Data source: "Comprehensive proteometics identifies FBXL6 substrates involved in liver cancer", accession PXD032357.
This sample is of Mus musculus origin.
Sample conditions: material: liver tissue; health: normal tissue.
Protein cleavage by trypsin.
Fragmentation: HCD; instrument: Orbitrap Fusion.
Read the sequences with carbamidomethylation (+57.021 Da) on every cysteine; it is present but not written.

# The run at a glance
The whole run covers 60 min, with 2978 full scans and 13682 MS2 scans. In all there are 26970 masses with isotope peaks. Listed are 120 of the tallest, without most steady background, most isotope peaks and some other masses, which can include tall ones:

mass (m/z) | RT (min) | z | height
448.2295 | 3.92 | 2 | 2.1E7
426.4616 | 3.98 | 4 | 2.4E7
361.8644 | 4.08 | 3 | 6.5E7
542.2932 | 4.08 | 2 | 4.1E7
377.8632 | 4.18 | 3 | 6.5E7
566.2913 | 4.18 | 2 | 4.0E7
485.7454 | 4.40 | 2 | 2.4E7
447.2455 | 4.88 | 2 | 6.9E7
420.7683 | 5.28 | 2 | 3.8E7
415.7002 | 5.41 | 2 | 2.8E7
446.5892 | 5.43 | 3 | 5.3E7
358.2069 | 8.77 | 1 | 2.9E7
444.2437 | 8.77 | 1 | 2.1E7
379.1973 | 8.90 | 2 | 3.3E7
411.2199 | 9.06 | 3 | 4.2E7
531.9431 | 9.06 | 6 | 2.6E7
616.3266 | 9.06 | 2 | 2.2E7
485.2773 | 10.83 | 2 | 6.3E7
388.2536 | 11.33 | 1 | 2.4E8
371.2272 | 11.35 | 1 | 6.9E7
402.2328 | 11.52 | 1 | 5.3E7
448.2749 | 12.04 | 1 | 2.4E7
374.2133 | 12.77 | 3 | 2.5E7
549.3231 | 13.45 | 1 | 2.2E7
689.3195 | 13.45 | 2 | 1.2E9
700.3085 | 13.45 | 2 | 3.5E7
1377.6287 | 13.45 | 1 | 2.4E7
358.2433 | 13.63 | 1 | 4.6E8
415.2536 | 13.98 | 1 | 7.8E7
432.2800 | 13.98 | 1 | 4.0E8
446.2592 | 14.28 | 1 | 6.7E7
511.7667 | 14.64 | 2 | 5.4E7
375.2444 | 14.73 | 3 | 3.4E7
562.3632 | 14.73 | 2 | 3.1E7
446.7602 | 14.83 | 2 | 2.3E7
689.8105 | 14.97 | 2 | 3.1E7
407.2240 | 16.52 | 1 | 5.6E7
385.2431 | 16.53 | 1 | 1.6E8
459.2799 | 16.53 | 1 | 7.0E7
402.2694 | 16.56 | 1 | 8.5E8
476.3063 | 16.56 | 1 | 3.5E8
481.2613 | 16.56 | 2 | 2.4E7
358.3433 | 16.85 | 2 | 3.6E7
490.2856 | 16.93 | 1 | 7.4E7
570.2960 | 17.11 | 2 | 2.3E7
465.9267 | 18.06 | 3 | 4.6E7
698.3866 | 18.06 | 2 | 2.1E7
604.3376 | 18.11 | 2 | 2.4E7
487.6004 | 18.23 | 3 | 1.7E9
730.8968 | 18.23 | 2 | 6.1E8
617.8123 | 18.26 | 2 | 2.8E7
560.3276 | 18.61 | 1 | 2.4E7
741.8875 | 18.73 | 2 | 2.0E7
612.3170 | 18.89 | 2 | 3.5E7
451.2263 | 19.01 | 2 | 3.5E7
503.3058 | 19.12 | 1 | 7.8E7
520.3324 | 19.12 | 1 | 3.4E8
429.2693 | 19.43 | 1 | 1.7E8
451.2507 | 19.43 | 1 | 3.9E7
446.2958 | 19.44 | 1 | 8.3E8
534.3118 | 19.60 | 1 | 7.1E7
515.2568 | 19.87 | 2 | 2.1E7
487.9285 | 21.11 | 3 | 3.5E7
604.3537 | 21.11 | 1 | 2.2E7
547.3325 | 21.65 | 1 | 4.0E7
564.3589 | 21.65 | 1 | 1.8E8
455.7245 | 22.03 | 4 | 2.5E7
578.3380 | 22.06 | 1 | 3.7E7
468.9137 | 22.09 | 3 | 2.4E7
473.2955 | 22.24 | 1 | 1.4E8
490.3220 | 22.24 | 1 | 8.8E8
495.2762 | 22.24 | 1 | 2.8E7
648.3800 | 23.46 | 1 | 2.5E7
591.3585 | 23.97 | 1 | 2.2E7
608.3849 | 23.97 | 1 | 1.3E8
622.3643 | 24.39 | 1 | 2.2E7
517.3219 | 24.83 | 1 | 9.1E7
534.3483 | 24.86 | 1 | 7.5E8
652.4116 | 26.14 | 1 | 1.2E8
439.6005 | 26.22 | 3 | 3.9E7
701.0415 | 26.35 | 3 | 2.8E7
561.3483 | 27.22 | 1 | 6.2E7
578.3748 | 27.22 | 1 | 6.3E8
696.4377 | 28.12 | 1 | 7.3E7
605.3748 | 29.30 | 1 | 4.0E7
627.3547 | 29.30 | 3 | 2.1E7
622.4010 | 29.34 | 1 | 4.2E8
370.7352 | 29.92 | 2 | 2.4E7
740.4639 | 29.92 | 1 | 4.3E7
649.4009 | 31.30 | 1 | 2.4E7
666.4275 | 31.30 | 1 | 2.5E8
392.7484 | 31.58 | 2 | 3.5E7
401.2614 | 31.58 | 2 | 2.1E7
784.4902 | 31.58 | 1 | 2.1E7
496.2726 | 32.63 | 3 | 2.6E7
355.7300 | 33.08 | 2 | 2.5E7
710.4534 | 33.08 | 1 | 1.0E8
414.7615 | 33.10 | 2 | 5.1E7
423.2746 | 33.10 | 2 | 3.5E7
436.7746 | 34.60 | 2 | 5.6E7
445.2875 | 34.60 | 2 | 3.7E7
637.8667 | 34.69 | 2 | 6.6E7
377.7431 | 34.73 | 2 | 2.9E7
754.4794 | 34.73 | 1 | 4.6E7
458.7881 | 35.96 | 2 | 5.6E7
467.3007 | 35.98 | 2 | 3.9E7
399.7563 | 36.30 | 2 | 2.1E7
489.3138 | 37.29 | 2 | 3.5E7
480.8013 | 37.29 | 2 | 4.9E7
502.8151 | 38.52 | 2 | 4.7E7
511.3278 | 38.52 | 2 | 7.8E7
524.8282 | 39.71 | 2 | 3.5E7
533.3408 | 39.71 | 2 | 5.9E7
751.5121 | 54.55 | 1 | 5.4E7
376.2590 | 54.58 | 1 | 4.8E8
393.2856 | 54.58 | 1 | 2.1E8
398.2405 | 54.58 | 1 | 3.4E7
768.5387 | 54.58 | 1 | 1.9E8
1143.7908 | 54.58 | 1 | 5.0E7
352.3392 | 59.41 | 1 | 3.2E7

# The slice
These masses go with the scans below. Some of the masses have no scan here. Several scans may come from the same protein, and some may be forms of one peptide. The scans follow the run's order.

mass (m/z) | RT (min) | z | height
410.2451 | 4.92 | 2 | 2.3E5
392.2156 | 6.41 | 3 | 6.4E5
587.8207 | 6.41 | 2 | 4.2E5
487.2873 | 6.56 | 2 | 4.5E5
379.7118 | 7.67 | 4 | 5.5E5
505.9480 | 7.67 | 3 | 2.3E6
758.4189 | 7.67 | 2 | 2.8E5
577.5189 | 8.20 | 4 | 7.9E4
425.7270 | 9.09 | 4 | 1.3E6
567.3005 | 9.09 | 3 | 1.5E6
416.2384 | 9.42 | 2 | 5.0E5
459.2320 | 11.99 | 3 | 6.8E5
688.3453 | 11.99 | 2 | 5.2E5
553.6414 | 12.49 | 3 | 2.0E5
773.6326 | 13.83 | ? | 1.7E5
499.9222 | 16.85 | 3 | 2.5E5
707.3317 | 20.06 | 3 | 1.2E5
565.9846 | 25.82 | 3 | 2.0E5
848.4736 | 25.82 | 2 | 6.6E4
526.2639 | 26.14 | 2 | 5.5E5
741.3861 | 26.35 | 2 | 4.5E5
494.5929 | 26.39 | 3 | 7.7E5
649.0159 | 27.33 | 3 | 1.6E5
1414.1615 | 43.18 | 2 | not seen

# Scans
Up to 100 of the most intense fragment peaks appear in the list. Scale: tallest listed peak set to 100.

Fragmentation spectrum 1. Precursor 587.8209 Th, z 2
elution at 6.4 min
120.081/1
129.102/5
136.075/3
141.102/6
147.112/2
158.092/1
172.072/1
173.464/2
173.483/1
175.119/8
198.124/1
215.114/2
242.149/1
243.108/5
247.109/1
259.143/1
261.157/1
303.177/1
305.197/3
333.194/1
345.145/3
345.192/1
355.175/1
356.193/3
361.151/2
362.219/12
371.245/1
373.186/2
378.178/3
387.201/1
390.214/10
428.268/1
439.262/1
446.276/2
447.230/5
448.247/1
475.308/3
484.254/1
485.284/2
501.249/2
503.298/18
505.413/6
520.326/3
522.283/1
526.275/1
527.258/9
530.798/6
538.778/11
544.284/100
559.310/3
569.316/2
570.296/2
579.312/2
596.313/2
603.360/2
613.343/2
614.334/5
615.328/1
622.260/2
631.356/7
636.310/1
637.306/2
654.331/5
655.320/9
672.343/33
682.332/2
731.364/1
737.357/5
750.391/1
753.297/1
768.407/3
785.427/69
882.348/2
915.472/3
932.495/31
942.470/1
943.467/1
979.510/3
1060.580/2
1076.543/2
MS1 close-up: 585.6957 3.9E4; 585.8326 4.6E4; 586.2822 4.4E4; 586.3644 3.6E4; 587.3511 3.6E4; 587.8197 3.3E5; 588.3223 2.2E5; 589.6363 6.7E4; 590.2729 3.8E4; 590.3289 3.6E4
Putative peptide: K(gg)FLQPGSQR (confidence 0.99)
Protein: Glutathione S-transferase A3 (Gsta3, P30115) (or a close relative)
Peak identities:
y1+: 175.119
y2+: 303.177
y4+: 447.230
y5+: 544.284
y6+: 672.343
y8+: 932.495
b2+: 390.214
b3+: 503.298
b4+: 631.356
b6+: 785.427
y1-NH3+: 158.092
y4-H2O++: 215.114
y5-H2O+: 526.275
y5-NH3+: 527.258
y6-H2O+: 654.331
y6-NH3+: 655.320
y8-NH3+: 915.472
b2-NH3+: 373.186
b3-H2O+: 485.284
b4-H2O+: 613.343
b4-NH3+: 614.334
b5-NH3++: 356.193
b6-NH3+: 768.407
a2+: 362.219
a4+: 603.360
parent-NH3++: 579.312
int LQ: 242.149
imm(F): 120.081

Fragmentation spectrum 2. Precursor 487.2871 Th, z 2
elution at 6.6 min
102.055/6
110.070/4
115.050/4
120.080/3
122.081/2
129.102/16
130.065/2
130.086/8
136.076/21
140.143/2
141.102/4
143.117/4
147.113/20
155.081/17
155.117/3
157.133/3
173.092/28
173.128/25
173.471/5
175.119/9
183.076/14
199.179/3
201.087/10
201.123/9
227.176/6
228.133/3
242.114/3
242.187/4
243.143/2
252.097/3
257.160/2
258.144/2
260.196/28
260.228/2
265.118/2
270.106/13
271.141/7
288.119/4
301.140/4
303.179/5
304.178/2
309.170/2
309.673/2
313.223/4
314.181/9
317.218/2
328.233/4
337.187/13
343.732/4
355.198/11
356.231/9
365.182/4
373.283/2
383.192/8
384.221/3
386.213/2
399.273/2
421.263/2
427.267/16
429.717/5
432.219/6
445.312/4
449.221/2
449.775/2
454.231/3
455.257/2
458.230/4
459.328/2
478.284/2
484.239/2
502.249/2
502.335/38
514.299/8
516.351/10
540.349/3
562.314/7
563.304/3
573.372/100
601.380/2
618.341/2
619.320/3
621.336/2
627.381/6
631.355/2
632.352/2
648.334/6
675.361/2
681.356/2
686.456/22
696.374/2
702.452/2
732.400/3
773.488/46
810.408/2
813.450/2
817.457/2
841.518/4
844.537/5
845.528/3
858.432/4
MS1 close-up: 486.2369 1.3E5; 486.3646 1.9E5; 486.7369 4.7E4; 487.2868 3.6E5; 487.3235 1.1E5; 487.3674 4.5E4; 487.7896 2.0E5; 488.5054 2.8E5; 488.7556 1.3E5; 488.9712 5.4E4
Putative peptide: EASLAK(gg)IK (confidence 0.99)
Protein: Glutathione S-transferase A3 (Gsta3, P30115)
Peak identities:
y1+: 147.113
y2+: 260.196
y3+: 502.335
y4+: 573.372
y5+: 686.456
y5++: 343.732
y6+: 773.488
b2+: 201.087
b3+: 288.119
y1-H2O+: 129.102
y1-NH3+: 130.086
y2-H2O+: 242.187
b2-H2O+: 183.076
b3-H2O+: 270.106
b4-H2O+: 383.192
b5-H2O+: 454.231
b6-H2O+: 696.374
a1+: 102.055
a2+: 173.092
parent-H2O++: 478.284
int SL-CO: 173.128
int SL: 201.123
int AK(gg): 314.181
int K(gg)I-CO: 328.233
int K(gg)I: 356.231
int LAK(gg): 427.267
int SLAK(gg): 514.299
int LAK(gg)I: 540.349

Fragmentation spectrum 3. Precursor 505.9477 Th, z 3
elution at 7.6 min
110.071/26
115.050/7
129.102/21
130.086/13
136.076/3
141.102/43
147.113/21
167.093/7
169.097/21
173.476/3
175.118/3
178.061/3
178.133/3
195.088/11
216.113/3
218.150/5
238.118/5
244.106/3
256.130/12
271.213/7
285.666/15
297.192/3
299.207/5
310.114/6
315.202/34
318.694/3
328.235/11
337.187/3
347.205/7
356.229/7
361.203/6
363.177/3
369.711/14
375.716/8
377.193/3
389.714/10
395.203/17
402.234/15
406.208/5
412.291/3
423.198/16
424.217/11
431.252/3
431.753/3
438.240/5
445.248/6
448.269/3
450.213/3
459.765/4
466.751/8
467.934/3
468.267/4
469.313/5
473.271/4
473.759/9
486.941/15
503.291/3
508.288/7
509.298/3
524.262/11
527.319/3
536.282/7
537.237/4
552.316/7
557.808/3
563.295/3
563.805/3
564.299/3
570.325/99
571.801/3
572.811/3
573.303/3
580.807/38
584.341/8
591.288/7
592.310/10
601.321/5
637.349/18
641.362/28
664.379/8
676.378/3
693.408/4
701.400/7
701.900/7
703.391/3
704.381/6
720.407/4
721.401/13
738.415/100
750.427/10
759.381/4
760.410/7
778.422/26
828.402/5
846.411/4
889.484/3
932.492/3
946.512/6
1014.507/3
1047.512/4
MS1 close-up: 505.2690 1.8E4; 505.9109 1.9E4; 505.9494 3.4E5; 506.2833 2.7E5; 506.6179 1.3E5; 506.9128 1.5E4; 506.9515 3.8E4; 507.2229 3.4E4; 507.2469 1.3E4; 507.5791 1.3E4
Putative peptide: K(gg)LLDGHPAPASPAK (confidence 0.99)
Protein: Transmembrane protein 176B (Tmem176b, Q9R1Q6)
Peak identities:
y1+: 147.113
y2+: 218.150
y3+: 315.202
y4+: 402.234
y5+: 473.271
y6+: 570.325
y6++: 285.666
y8+: 738.415
y8++: 369.711
y10+: 932.492
y10++: 466.751
y11+: 1047.512
y11++: 524.262
y12++: 580.807
y13++: 637.349
b2+: 356.229
b3+: 469.313
b4+: 584.341
b5+: 641.362
b6+: 778.422
b6++: 389.714
b7++: 438.240
b8+: 946.512
b8++: 473.759
b10++: 557.808
b11++: 601.321
y1-H2O+: 129.102
y1-NH3+: 130.086
y3-H2O+: 297.192
y6-H2O+: 552.316
y8-H2O+: 720.407
y12-H2O++: 571.801
b6-H2O+: 760.410
b11-H2O++: 592.310
a2+: 328.235
a6+: 750.427
int PA-CO: 141.102
int GH-CO: 167.093
int PA: 169.097
int GH: 195.088
int PAS-H2O: 238.118
int PAS: 256.130
int DGH: 310.114
int PAPA: 337.187
int GHPA: 363.177
int LDGH: 423.198
int PAPAS: 424.217
imm(H): 110.071

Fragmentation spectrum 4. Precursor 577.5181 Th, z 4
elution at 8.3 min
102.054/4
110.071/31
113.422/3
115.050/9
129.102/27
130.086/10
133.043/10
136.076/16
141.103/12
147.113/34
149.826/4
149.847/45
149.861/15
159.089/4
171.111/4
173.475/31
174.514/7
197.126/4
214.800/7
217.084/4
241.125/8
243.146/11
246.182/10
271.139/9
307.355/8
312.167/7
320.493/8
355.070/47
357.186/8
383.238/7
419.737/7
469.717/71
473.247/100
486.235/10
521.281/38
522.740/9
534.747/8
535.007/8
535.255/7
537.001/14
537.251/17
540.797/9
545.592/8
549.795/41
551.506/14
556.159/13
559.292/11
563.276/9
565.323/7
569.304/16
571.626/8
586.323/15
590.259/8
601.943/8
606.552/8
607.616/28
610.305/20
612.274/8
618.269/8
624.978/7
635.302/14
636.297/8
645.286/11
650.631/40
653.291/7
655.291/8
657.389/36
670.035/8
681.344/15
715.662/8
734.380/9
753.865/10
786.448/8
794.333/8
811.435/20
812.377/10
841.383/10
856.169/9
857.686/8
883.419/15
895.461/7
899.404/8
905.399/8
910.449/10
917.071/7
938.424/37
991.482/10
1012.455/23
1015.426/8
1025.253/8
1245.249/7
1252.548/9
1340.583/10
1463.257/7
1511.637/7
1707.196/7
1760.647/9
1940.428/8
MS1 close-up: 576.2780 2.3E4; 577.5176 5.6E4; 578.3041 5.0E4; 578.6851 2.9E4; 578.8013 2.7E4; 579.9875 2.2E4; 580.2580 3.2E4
Putative peptide: NK(gg)EWRPQDAEPCAHPNSR with an M+1 precursor (confidence 0.90)
Protein: Phosphoenolpyruvate carboxykinase, cytosolic [GTP] (Pck1, Q9Z2V4)
Peak identities:
y4+: 473.247
y5+: 610.305
y6+: 681.344
y7+: 841.383
y8+: 938.424
y8++: 469.717
y14+++: 545.592
y15+++: 607.616
y16+++: 650.631
b2+: 357.186
b3+: 486.235
y11-H2O++: 618.269
b4-NH3+: 655.291
imm(E): 102.054
imm(H): 110.071
imm(C(cam)): 133.043
imm(W): 159.089

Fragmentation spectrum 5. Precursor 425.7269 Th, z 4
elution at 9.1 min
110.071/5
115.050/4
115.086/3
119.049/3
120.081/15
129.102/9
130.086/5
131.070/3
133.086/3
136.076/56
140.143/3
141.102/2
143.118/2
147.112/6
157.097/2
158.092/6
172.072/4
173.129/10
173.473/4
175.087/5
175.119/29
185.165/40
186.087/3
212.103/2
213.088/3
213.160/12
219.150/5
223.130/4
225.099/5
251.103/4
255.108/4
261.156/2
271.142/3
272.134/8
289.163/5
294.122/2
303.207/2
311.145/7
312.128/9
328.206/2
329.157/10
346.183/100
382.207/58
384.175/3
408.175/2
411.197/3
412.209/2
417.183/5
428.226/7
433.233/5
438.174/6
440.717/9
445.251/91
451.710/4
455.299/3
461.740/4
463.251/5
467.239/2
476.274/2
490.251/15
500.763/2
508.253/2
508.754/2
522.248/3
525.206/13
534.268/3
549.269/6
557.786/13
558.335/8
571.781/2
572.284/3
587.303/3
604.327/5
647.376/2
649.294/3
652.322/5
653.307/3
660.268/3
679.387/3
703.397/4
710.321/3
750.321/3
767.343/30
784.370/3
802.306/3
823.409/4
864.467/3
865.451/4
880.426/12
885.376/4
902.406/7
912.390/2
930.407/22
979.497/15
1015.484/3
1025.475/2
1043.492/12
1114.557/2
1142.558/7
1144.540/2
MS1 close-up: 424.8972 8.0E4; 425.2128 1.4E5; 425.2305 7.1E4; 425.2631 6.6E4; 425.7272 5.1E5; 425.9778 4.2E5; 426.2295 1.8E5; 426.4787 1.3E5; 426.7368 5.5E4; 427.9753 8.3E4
Putative peptide: VLK(gg)SHGQDYLVGNR (confidence 0.99)
Protein: Glutathione S-transferase A3 (Gsta3, P30115) (or a close relative)
Peak identities:
y1+: 175.119
y2+: 289.163
y3+: 346.183
y4+: 445.251
y4++: 223.130
y5+: 558.335
b2+: 213.160
b3+: 455.299
b5+: 679.387
b7+: 864.467
b8+: 979.497
b8++: 490.251
b9+: 1142.558
b9++: 571.781
y1-NH3+: 158.092
y2-NH3+: 272.134
y3-NH3+: 329.157
y4-NH3+: 428.226
b3-H2O++: 219.150
a2+: 185.165
a9+: 1114.557
int VG-CO: 129.102
int VG: 157.097
int GN: 172.072
int GQ: 186.087
int SH: 225.099
int VGN: 271.142
int HGQD: 438.174
int K(gg)SH: 467.239
imm(H): 110.071
imm(Y): 136.076
b9++ isotope: 572.284

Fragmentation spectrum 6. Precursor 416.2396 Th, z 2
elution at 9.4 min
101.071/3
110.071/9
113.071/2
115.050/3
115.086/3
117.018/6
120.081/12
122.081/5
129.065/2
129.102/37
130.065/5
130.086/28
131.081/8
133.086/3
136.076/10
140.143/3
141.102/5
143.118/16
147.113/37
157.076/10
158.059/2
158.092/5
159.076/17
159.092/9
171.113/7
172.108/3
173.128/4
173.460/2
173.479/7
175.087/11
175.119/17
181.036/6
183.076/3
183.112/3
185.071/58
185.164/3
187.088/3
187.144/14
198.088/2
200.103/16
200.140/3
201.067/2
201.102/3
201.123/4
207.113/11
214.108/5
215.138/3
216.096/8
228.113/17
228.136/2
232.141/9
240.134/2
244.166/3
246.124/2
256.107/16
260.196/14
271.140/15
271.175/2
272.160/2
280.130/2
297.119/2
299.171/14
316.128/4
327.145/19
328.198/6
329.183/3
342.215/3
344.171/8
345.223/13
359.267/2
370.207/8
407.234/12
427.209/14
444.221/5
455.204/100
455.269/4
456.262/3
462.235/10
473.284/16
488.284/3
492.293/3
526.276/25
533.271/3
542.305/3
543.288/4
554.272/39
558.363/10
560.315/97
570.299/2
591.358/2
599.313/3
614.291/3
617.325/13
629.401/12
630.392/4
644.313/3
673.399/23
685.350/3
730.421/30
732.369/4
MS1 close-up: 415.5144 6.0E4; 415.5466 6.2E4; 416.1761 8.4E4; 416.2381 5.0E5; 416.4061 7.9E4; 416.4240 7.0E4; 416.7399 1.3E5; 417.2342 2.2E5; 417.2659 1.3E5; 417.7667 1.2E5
Putative peptide: TGLSQLGR (confidence 0.99)
Protein: Phosphoenolpyruvate carboxykinase, cytosolic [GTP] (Pck1, Q9Z2V4)
Peak identities:
y1+: 175.119
y2+: 232.141
y3+: 345.223
y4+: 473.284
y5+: 560.315
y6+: 673.399
y7+: 730.421
b2+: 159.076
b3+: 272.160
y1-NH3+: 158.092
y3-NH3+: 328.198
y4-H2O+: 455.269
y5-H2O+: 542.305
y5-NH3+: 543.288
a2+: 131.081
a3+: 244.166
parent-H2O++: 407.234
int QLG: 299.171
int LSQ: 329.183
imm(Q): 101.071

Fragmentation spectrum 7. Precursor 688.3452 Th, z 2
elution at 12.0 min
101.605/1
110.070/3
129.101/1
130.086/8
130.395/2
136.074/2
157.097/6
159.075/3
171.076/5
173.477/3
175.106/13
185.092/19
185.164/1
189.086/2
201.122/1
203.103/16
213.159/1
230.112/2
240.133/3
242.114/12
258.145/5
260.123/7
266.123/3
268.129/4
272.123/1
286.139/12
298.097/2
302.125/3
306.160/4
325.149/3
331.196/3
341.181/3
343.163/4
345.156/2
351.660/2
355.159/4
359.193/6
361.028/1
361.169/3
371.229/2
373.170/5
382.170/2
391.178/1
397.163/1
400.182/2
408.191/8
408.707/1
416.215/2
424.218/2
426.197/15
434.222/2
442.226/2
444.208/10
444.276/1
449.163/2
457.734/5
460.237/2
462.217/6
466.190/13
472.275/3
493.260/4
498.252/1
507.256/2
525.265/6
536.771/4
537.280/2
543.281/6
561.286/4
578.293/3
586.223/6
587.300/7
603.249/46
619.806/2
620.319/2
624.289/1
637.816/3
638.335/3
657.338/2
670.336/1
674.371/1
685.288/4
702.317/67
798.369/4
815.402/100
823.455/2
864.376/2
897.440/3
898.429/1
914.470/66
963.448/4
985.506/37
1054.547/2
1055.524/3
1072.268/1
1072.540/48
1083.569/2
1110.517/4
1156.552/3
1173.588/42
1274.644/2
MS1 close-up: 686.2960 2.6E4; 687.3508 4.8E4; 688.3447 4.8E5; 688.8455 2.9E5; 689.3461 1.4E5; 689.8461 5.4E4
Putative peptide: TTTSAVIVHCMR (confidence 0.99)
Protein: Carboxylesterase 1F (Ces1f, Q91WU0)
Peak identities:
y2+: 306.160
y3+: 466.190
y4+: 603.249
y5+: 702.317
y6+: 815.402
y7+: 914.470
y7++: 457.734
y8+: 985.506
y8++: 493.260
y9+: 1072.540
y9++: 536.771
y10+: 1173.588
y10++: 587.300
y11+: 1274.644
y11++: 637.816
b2+: 203.103
b4+: 391.178
b5+: 462.217
b6+: 561.286
b7+: 674.371
y3-NH3+: 449.163
y4-NH3+: 586.223
y5-NH3+: 685.288
y6-NH3+: 798.369
y7-NH3+: 897.440
y10-NH3+: 1156.552
y10-H2O++: 578.293
b2-H2O+: 185.092
b3-H2O+: 286.139
b4-H2O+: 373.170
b5-H2O+: 444.208
b6-H2O+: 543.281
a2+: 175.106
a5+: 434.222
int SA: 159.075
int TS-H2O: 171.076
int VI-CO: 185.164
int TS: 189.086
int VI: 213.159
int SAV-H2O: 240.133
int TSA-H2O: 242.114
int SAV: 258.145
int TSA: 260.123
int HC: 298.097
int TSAV: 359.193
int SAVI: 371.229
int VHC: 397.163
imm(H): 110.070

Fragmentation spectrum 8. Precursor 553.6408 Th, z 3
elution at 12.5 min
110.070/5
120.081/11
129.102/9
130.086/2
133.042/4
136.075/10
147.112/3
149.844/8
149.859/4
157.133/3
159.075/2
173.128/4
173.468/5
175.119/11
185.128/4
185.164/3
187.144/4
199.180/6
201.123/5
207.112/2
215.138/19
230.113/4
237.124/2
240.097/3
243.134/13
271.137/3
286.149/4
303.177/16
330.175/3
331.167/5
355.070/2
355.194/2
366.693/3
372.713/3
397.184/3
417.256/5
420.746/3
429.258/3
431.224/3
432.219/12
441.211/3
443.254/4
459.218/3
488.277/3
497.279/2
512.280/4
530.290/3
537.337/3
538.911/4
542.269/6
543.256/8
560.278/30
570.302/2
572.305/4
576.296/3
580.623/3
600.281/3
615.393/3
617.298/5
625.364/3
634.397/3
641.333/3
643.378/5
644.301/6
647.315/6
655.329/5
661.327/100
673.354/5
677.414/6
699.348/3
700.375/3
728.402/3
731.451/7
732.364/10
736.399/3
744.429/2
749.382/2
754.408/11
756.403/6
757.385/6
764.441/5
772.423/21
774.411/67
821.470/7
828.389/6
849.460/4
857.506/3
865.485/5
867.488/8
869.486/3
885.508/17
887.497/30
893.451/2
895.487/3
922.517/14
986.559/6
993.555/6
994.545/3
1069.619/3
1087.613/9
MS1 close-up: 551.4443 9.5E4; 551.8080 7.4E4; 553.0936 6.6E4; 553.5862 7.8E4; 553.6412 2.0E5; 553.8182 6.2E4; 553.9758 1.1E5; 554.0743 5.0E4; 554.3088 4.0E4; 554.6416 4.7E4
Putative peptide: IESK(gg)TVIITQEQR (confidence 0.99)
Protein: Phosphoenolpyruvate carboxykinase, cytosolic [GTP] (Pck1, Q9Z2V4)
Peak identities:
y1+: 175.119
y2+: 303.177
y3+: 432.219
y4+: 560.278
y5+: 661.327
y5++: 331.167
y6+: 774.411
y7+: 887.497
y8+: 986.559
y9+: 1087.613
b2+: 243.134
b4+: 572.305
b5+: 673.354
b6+: 772.423
b7+: 885.508
b7++: 443.254
y2-NH3+: 286.149
y4-H2O+: 542.269
y4-NH3+: 543.256
y5-NH3+: 644.301
y6-H2O+: 756.403
y6-NH3+: 757.385
y7-H2O+: 869.486
y11-NH3++: 700.375
b6-H2O+: 754.408
b7-H2O+: 867.488
a2+: 215.138
a6+: 744.429
a7+: 857.506
int TV-CO: 173.128
int TV: 201.123
int TQ: 230.113
int SK(gg): 330.175
int SK(gg)T: 431.224
int ESK(gg)-H2O: 441.211
int ESK(gg): 459.218
int SK(gg)TV: 530.290

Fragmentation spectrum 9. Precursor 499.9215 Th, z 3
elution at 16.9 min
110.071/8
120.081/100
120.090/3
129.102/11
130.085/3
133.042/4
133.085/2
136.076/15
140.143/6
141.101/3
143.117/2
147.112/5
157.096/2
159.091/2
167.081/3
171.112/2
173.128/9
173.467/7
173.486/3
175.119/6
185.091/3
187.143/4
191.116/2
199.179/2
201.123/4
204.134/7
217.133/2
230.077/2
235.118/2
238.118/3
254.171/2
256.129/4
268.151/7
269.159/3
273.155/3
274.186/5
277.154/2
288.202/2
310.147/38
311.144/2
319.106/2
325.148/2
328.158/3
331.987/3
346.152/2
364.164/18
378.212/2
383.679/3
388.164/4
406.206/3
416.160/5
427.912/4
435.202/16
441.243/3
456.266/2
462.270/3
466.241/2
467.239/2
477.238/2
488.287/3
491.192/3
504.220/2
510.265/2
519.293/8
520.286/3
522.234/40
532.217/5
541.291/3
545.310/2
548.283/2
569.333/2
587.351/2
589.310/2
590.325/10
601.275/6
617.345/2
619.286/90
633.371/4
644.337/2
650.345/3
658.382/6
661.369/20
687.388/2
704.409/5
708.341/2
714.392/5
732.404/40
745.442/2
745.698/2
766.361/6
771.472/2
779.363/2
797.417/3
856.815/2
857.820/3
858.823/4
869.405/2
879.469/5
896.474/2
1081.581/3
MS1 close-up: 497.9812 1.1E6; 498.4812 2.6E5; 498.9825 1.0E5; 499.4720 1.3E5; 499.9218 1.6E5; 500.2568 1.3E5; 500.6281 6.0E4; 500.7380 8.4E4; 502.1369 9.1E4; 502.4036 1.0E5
Putative peptide: K(gg)YLAAAFPSACGK (confidence 0.99)
Protein: Phosphoenolpyruvate carboxykinase, cytosolic [GTP] (Pck1, Q9Z2V4)
Peak identities:
y1+: 147.112
y2+: 204.134
y3+: 364.164
y4+: 435.202
y5+: 522.234
y6+: 619.286
y6++: 310.147
y7+: 766.361
y7++: 383.679
b2+: 406.206
b3+: 519.293
b4+: 590.325
b5+: 661.369
b6+: 732.404
b7+: 879.469
y1-H2O+: 129.102
y1-NH3+: 130.085
y3-H2O+: 346.152
y5-H2O+: 504.220
y6-H2O+: 601.275
b5-NH3+: 644.337
b6-H2O+: 714.392
a2+: 378.212
a5+: 633.371
a6+: 704.409
int PS-CO: 157.096
int PS-H2O: 167.081
int PS: 185.091
int PSA-H2O: 238.118
int PSA: 256.129
int YL: 277.154
int SAC: 319.106
int PSAC: 416.160
imm(F): 120.081
imm(C(cam)): 133.042
imm(Y): 136.076

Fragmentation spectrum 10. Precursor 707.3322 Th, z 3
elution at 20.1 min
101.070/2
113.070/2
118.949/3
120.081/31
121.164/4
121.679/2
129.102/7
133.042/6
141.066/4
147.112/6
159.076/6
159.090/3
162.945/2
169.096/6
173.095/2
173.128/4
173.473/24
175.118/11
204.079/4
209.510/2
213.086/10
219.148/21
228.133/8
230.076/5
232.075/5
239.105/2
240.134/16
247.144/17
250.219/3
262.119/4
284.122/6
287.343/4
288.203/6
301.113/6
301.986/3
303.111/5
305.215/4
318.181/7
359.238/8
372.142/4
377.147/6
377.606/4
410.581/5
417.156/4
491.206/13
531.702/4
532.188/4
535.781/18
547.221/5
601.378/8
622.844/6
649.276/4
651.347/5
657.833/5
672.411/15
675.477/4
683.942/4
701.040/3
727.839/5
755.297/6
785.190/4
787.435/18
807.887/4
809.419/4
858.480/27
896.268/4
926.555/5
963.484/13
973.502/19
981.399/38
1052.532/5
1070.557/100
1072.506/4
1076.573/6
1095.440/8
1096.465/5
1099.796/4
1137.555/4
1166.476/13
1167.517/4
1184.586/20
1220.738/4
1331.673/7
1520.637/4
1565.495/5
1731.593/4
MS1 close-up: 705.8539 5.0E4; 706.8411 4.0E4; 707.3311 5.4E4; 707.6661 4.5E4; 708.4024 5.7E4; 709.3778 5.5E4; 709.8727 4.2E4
Putative peptide: GTVCAANDFNPDADAK(gg)ALR (confidence 0.99)
Protein: Annexin A6 (Anxa6, P14824)
Peak identities:
y1+: 175.118
y2+: 288.203
y3+: 359.238
y4+: 601.378
y5+: 672.411
y6+: 787.435
y7+: 858.480
y8+: 973.502
y9+: 1070.557
y9++: 535.781
y10+: 1184.586
y11+: 1331.673
b2+: 159.076
y9-H2O+: 1052.532
y11-NH3++: 657.833
y14-NH3++: 807.887
b2-H2O+: 141.066
b3-H2O+: 240.134
int CA-CO: 204.079
int PD: 213.086
int ND: 230.076
int CA: 232.075
int FN: 262.119
int PDA: 284.122
int AND: 301.113
int CAA: 303.111
int NDF: 377.147
int CAAN: 417.156
imm(F): 120.081
imm(C(cam)): 133.042

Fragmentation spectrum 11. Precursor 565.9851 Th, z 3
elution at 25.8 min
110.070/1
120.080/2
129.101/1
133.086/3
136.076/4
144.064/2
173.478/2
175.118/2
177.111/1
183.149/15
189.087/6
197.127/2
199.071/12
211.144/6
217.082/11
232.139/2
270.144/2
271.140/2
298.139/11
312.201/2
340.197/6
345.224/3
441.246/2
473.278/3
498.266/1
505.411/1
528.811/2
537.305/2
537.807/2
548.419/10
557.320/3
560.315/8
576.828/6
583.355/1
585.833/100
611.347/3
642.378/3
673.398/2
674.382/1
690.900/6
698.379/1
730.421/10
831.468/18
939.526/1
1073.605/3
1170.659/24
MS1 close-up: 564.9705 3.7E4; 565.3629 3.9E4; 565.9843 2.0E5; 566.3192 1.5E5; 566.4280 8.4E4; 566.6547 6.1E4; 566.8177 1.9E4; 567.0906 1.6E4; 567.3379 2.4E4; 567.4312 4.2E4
Compared with scan 6, the neutral mass is about 864.47 Da heavier. The peaks in common include scan 6's y1+, y2+, y3+, y4+, y5+, y6+ and y7+.
Putative peptide: DTVPIPK(gg)TGLSQLGR (confidence 0.99)
Protein: Phosphoenolpyruvate carboxykinase, cytosolic [GTP] (Pck1, Q9Z2V4)
Peak identities:
y1+: 175.118
y2+: 232.139
y3+: 345.224
y4+: 473.278
y5+: 560.315
y6+: 673.398
y7+: 730.421
y8+: 831.468
y9+: 1073.605
y9++: 537.305
y10+: 1170.659
y10++: 585.833
y11++: 642.378
y12++: 690.900
b2+: 217.082
y10-H2O++: 576.828
b2-H2O+: 199.071
b3-H2O+: 298.139
a2+: 189.087
int PI-CO: 183.149
int VP: 197.127
int PI: 211.144
int PK(gg)-CO: 312.201
int PK(gg): 340.197
int PK(gg)T: 441.246
int PK(gg)TG: 498.266
int PK(gg)TGL: 611.347
int PK(gg)TGLS: 698.379
y9++ isotope: 537.807

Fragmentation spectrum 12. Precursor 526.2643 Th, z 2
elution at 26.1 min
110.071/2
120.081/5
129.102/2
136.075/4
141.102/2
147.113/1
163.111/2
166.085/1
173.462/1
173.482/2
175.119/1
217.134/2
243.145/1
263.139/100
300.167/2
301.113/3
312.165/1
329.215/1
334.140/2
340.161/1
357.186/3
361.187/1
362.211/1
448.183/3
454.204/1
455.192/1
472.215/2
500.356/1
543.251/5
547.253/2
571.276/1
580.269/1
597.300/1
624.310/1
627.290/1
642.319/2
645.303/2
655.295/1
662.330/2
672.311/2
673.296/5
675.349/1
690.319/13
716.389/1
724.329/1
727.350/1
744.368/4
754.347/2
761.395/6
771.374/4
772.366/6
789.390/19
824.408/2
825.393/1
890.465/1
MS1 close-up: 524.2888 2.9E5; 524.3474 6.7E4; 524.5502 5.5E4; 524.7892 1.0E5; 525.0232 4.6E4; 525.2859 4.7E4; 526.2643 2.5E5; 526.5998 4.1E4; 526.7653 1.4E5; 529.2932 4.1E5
Putative peptide: K(gg)NDAFVPF (confidence 0.99)
Protein: Cytochrome P450 2A5 (Cyp2a5, P20852)
Peak identities:
y1+: 166.085
y2+: 263.139
y3+: 362.211
b2+: 357.186
b3+: 472.215
b4+: 543.251
b5+: 690.319
b6+: 789.390
b2-NH3+: 340.161
b3-H2O+: 454.204
b3-NH3+: 455.192
b5-H2O+: 672.311
b5-NH3+: 673.296
b6-H2O+: 771.374
b6-NH3+: 772.366
a6+: 761.395
int NDA: 301.113
int DAF: 334.140
int NDAF: 448.183
imm(F): 120.081

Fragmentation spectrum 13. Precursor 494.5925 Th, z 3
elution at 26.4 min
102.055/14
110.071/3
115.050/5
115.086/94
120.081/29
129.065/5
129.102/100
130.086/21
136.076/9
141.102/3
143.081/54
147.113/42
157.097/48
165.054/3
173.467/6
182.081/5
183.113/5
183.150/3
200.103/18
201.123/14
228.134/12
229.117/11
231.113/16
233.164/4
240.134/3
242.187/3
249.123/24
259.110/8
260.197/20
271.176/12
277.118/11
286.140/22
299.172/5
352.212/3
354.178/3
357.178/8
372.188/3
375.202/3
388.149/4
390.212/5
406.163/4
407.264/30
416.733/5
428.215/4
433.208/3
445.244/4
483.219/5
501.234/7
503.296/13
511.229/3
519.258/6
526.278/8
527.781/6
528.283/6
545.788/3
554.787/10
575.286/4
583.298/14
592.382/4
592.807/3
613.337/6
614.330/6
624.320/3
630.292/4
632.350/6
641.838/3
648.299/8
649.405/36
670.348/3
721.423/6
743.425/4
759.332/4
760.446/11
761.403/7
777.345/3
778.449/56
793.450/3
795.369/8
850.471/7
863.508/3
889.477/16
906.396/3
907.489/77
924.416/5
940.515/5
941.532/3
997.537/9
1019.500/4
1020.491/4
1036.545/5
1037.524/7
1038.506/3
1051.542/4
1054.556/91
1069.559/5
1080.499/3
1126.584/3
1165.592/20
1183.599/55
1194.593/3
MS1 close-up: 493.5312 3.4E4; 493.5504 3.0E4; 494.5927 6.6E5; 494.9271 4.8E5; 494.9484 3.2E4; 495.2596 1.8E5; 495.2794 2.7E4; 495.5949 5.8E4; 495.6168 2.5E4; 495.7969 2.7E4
Putative peptide: AAGVEFEEK(gg)FLK (confidence 0.99)
Protein: Glutathione S-transferase A3 (Gsta3, P30115)
Peak identities:
y1+: 147.113
y2+: 260.197
y3+: 407.264
y4+: 649.405
y5+: 778.449
y6+: 907.489
y7+: 1054.556
y7++: 527.781
y8+: 1183.599
y9++: 641.838
y10++: 670.348
b2+: 143.081
b3+: 200.103
b4+: 299.172
b5+: 428.215
b6+: 575.286
y1-H2O+: 129.102
y1-NH3+: 130.086
y2-H2O+: 242.187
y6-H2O+: 889.477
y6-H2O++: 445.244
y7-H2O+: 1036.545
y7-NH3+: 1037.524
y8-H2O+: 1165.592
y8-H2O++: 583.298
a2+: 115.086
a4+: 271.176
int AG: 129.065
int GV: 157.097
int VE-CO: 201.123
int AGV: 228.134
int VE: 229.117
int EF-CO: 249.123
int EF-H2O: 259.110
int EF: 277.118
int GVE: 286.140
int EK(gg)-H2O: 354.178
int AGVE: 357.178
int EK(gg): 372.188
int EFE-H2O: 388.149
int K(gg)F: 390.212
int EFE: 406.163
int GVEF: 433.208
int EEK(gg)-H2O: 483.219
int EEK(gg): 501.234
int K(gg)FL: 503.296
int EK(gg)F: 519.258
int FEEK(gg): 648.299
imm(E): 102.055
imm(F): 120.081
y7++ isotope: 528.283

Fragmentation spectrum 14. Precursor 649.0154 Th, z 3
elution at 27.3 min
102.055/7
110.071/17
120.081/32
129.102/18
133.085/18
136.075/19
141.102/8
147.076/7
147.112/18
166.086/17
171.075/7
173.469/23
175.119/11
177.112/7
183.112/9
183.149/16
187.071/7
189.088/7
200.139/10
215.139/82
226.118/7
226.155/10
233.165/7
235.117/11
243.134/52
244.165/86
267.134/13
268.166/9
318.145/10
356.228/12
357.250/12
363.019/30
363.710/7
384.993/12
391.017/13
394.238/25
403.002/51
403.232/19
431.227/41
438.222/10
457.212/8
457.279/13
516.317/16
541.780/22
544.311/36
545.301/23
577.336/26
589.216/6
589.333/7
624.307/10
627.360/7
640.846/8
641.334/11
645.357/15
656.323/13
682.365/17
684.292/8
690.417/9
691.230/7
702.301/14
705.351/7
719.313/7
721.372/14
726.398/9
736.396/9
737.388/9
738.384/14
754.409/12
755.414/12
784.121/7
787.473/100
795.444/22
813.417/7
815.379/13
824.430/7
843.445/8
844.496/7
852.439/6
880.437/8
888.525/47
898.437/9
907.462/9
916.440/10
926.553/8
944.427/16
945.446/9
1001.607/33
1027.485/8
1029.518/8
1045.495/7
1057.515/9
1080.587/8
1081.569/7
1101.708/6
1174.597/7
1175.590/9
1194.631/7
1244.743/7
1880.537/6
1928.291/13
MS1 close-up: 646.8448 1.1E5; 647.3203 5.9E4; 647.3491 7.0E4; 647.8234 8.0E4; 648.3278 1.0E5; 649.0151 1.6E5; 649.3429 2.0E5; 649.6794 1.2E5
Putative peptide: IEGEDSAK(gg)LTPIGYIPK (confidence 0.99)
Protein: Phosphoenolpyruvate carboxykinase, cytosolic [GTP] (Pck1, Q9Z2V4)
Peak identities:
y1+: 147.112
y2+: 244.165
y3+: 357.250
y5+: 577.336
y6+: 690.417
y7+: 787.473
y7++: 394.238
y8+: 888.525
y9+: 1001.607
b2+: 243.134
b7+: 702.301
b8+: 944.427
b9+: 1057.515
y1-H2O+: 129.102
y2-H2O+: 226.155
y15-NH3++: 843.445
y16-H2O++: 907.462
b7-H2O+: 684.292
a2+: 215.139
a8+: 916.440
a9+: 1029.518
int PIG: 268.166
int PIGY: 431.227
int K(gg)LT: 457.279
int PIGYI: 544.311
imm(E): 102.055
imm(Y): 136.075

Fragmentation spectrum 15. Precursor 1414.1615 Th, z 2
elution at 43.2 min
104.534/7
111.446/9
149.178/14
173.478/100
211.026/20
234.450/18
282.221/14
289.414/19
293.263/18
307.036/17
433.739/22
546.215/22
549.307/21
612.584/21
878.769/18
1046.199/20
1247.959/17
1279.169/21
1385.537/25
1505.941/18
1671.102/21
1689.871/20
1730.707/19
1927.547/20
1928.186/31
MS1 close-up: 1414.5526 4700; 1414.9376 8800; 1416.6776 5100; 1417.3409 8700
Putative peptide: no reliable match

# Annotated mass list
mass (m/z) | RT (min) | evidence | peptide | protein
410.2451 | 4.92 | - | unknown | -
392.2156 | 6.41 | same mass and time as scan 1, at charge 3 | K(gg)FLQPGSQR | Gsta3 (or a close relative)
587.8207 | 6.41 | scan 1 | K(gg)FLQPGSQR | Gsta3 (or a close relative)
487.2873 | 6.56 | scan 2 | EASLAK(gg)IK | Gsta3
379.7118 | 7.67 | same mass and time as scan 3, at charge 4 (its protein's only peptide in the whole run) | K(gg)LLDGHPAPASPAK | Tmem176b (rests on one peptide)
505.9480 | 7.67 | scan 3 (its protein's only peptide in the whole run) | K(gg)LLDGHPAPASPAK | Tmem176b (rests on one peptide)
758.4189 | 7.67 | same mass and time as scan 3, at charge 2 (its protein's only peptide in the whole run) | K(gg)LLDGHPAPASPAK | Tmem176b (rests on one peptide)
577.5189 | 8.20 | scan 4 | NK(gg)EWRPQDAEPCAHPNSR with an M+1 precursor | Pck1
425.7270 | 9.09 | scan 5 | VLK(gg)SHGQDYLVGNR | Gsta3 (or a close relative)
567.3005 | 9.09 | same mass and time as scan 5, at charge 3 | VLK(gg)SHGQDYLVGNR | Gsta3 (or a close relative)
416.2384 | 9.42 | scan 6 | TGLSQLGR | Pck1
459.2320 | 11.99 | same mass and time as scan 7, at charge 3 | TTTSAVIVHCMR | Ces1f
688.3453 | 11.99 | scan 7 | TTTSAVIVHCMR | Ces1f
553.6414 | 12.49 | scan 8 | IESK(gg)TVIITQEQR | Pck1
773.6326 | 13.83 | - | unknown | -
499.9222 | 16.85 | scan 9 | K(gg)YLAAAFPSACGK | Pck1
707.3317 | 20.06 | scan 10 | GTVCAANDFNPDADAK(gg)ALR | Anxa6
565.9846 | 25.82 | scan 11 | DTVPIPK(gg)TGLSQLGR | Pck1
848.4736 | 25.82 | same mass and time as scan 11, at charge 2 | DTVPIPK(gg)TGLSQLGR | Pck1
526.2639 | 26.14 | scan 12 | K(gg)NDAFVPF | Cyp2a5
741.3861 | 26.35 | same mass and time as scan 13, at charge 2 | AAGVEFEEK(gg)FLK | Gsta3
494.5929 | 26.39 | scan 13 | AAGVEFEEK(gg)FLK | Gsta3
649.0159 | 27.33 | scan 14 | IEGEDSAK(gg)LTPIGYIPK | Pck1
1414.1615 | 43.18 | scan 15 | unknown | -

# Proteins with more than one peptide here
- Scans 1, 2, 5 and 13: 4 peptides of Glutathione S-transferase A3 (Gsta3, P30115). These scans cover residues 25-36, 118-125, 139-152 and 196-204 of its 221 residues. 2 of the peptides could also come from a close relative.
- Scans 4, 6, 8, 9, 11 and 14: 6 peptides of Phosphoenolpyruvate carboxykinase, cytosolic [GTP] (Pck1, Q9Z2V4). These scans cover residues 88-115, 278-290, 388-405 and 544-560 of its 622 residues.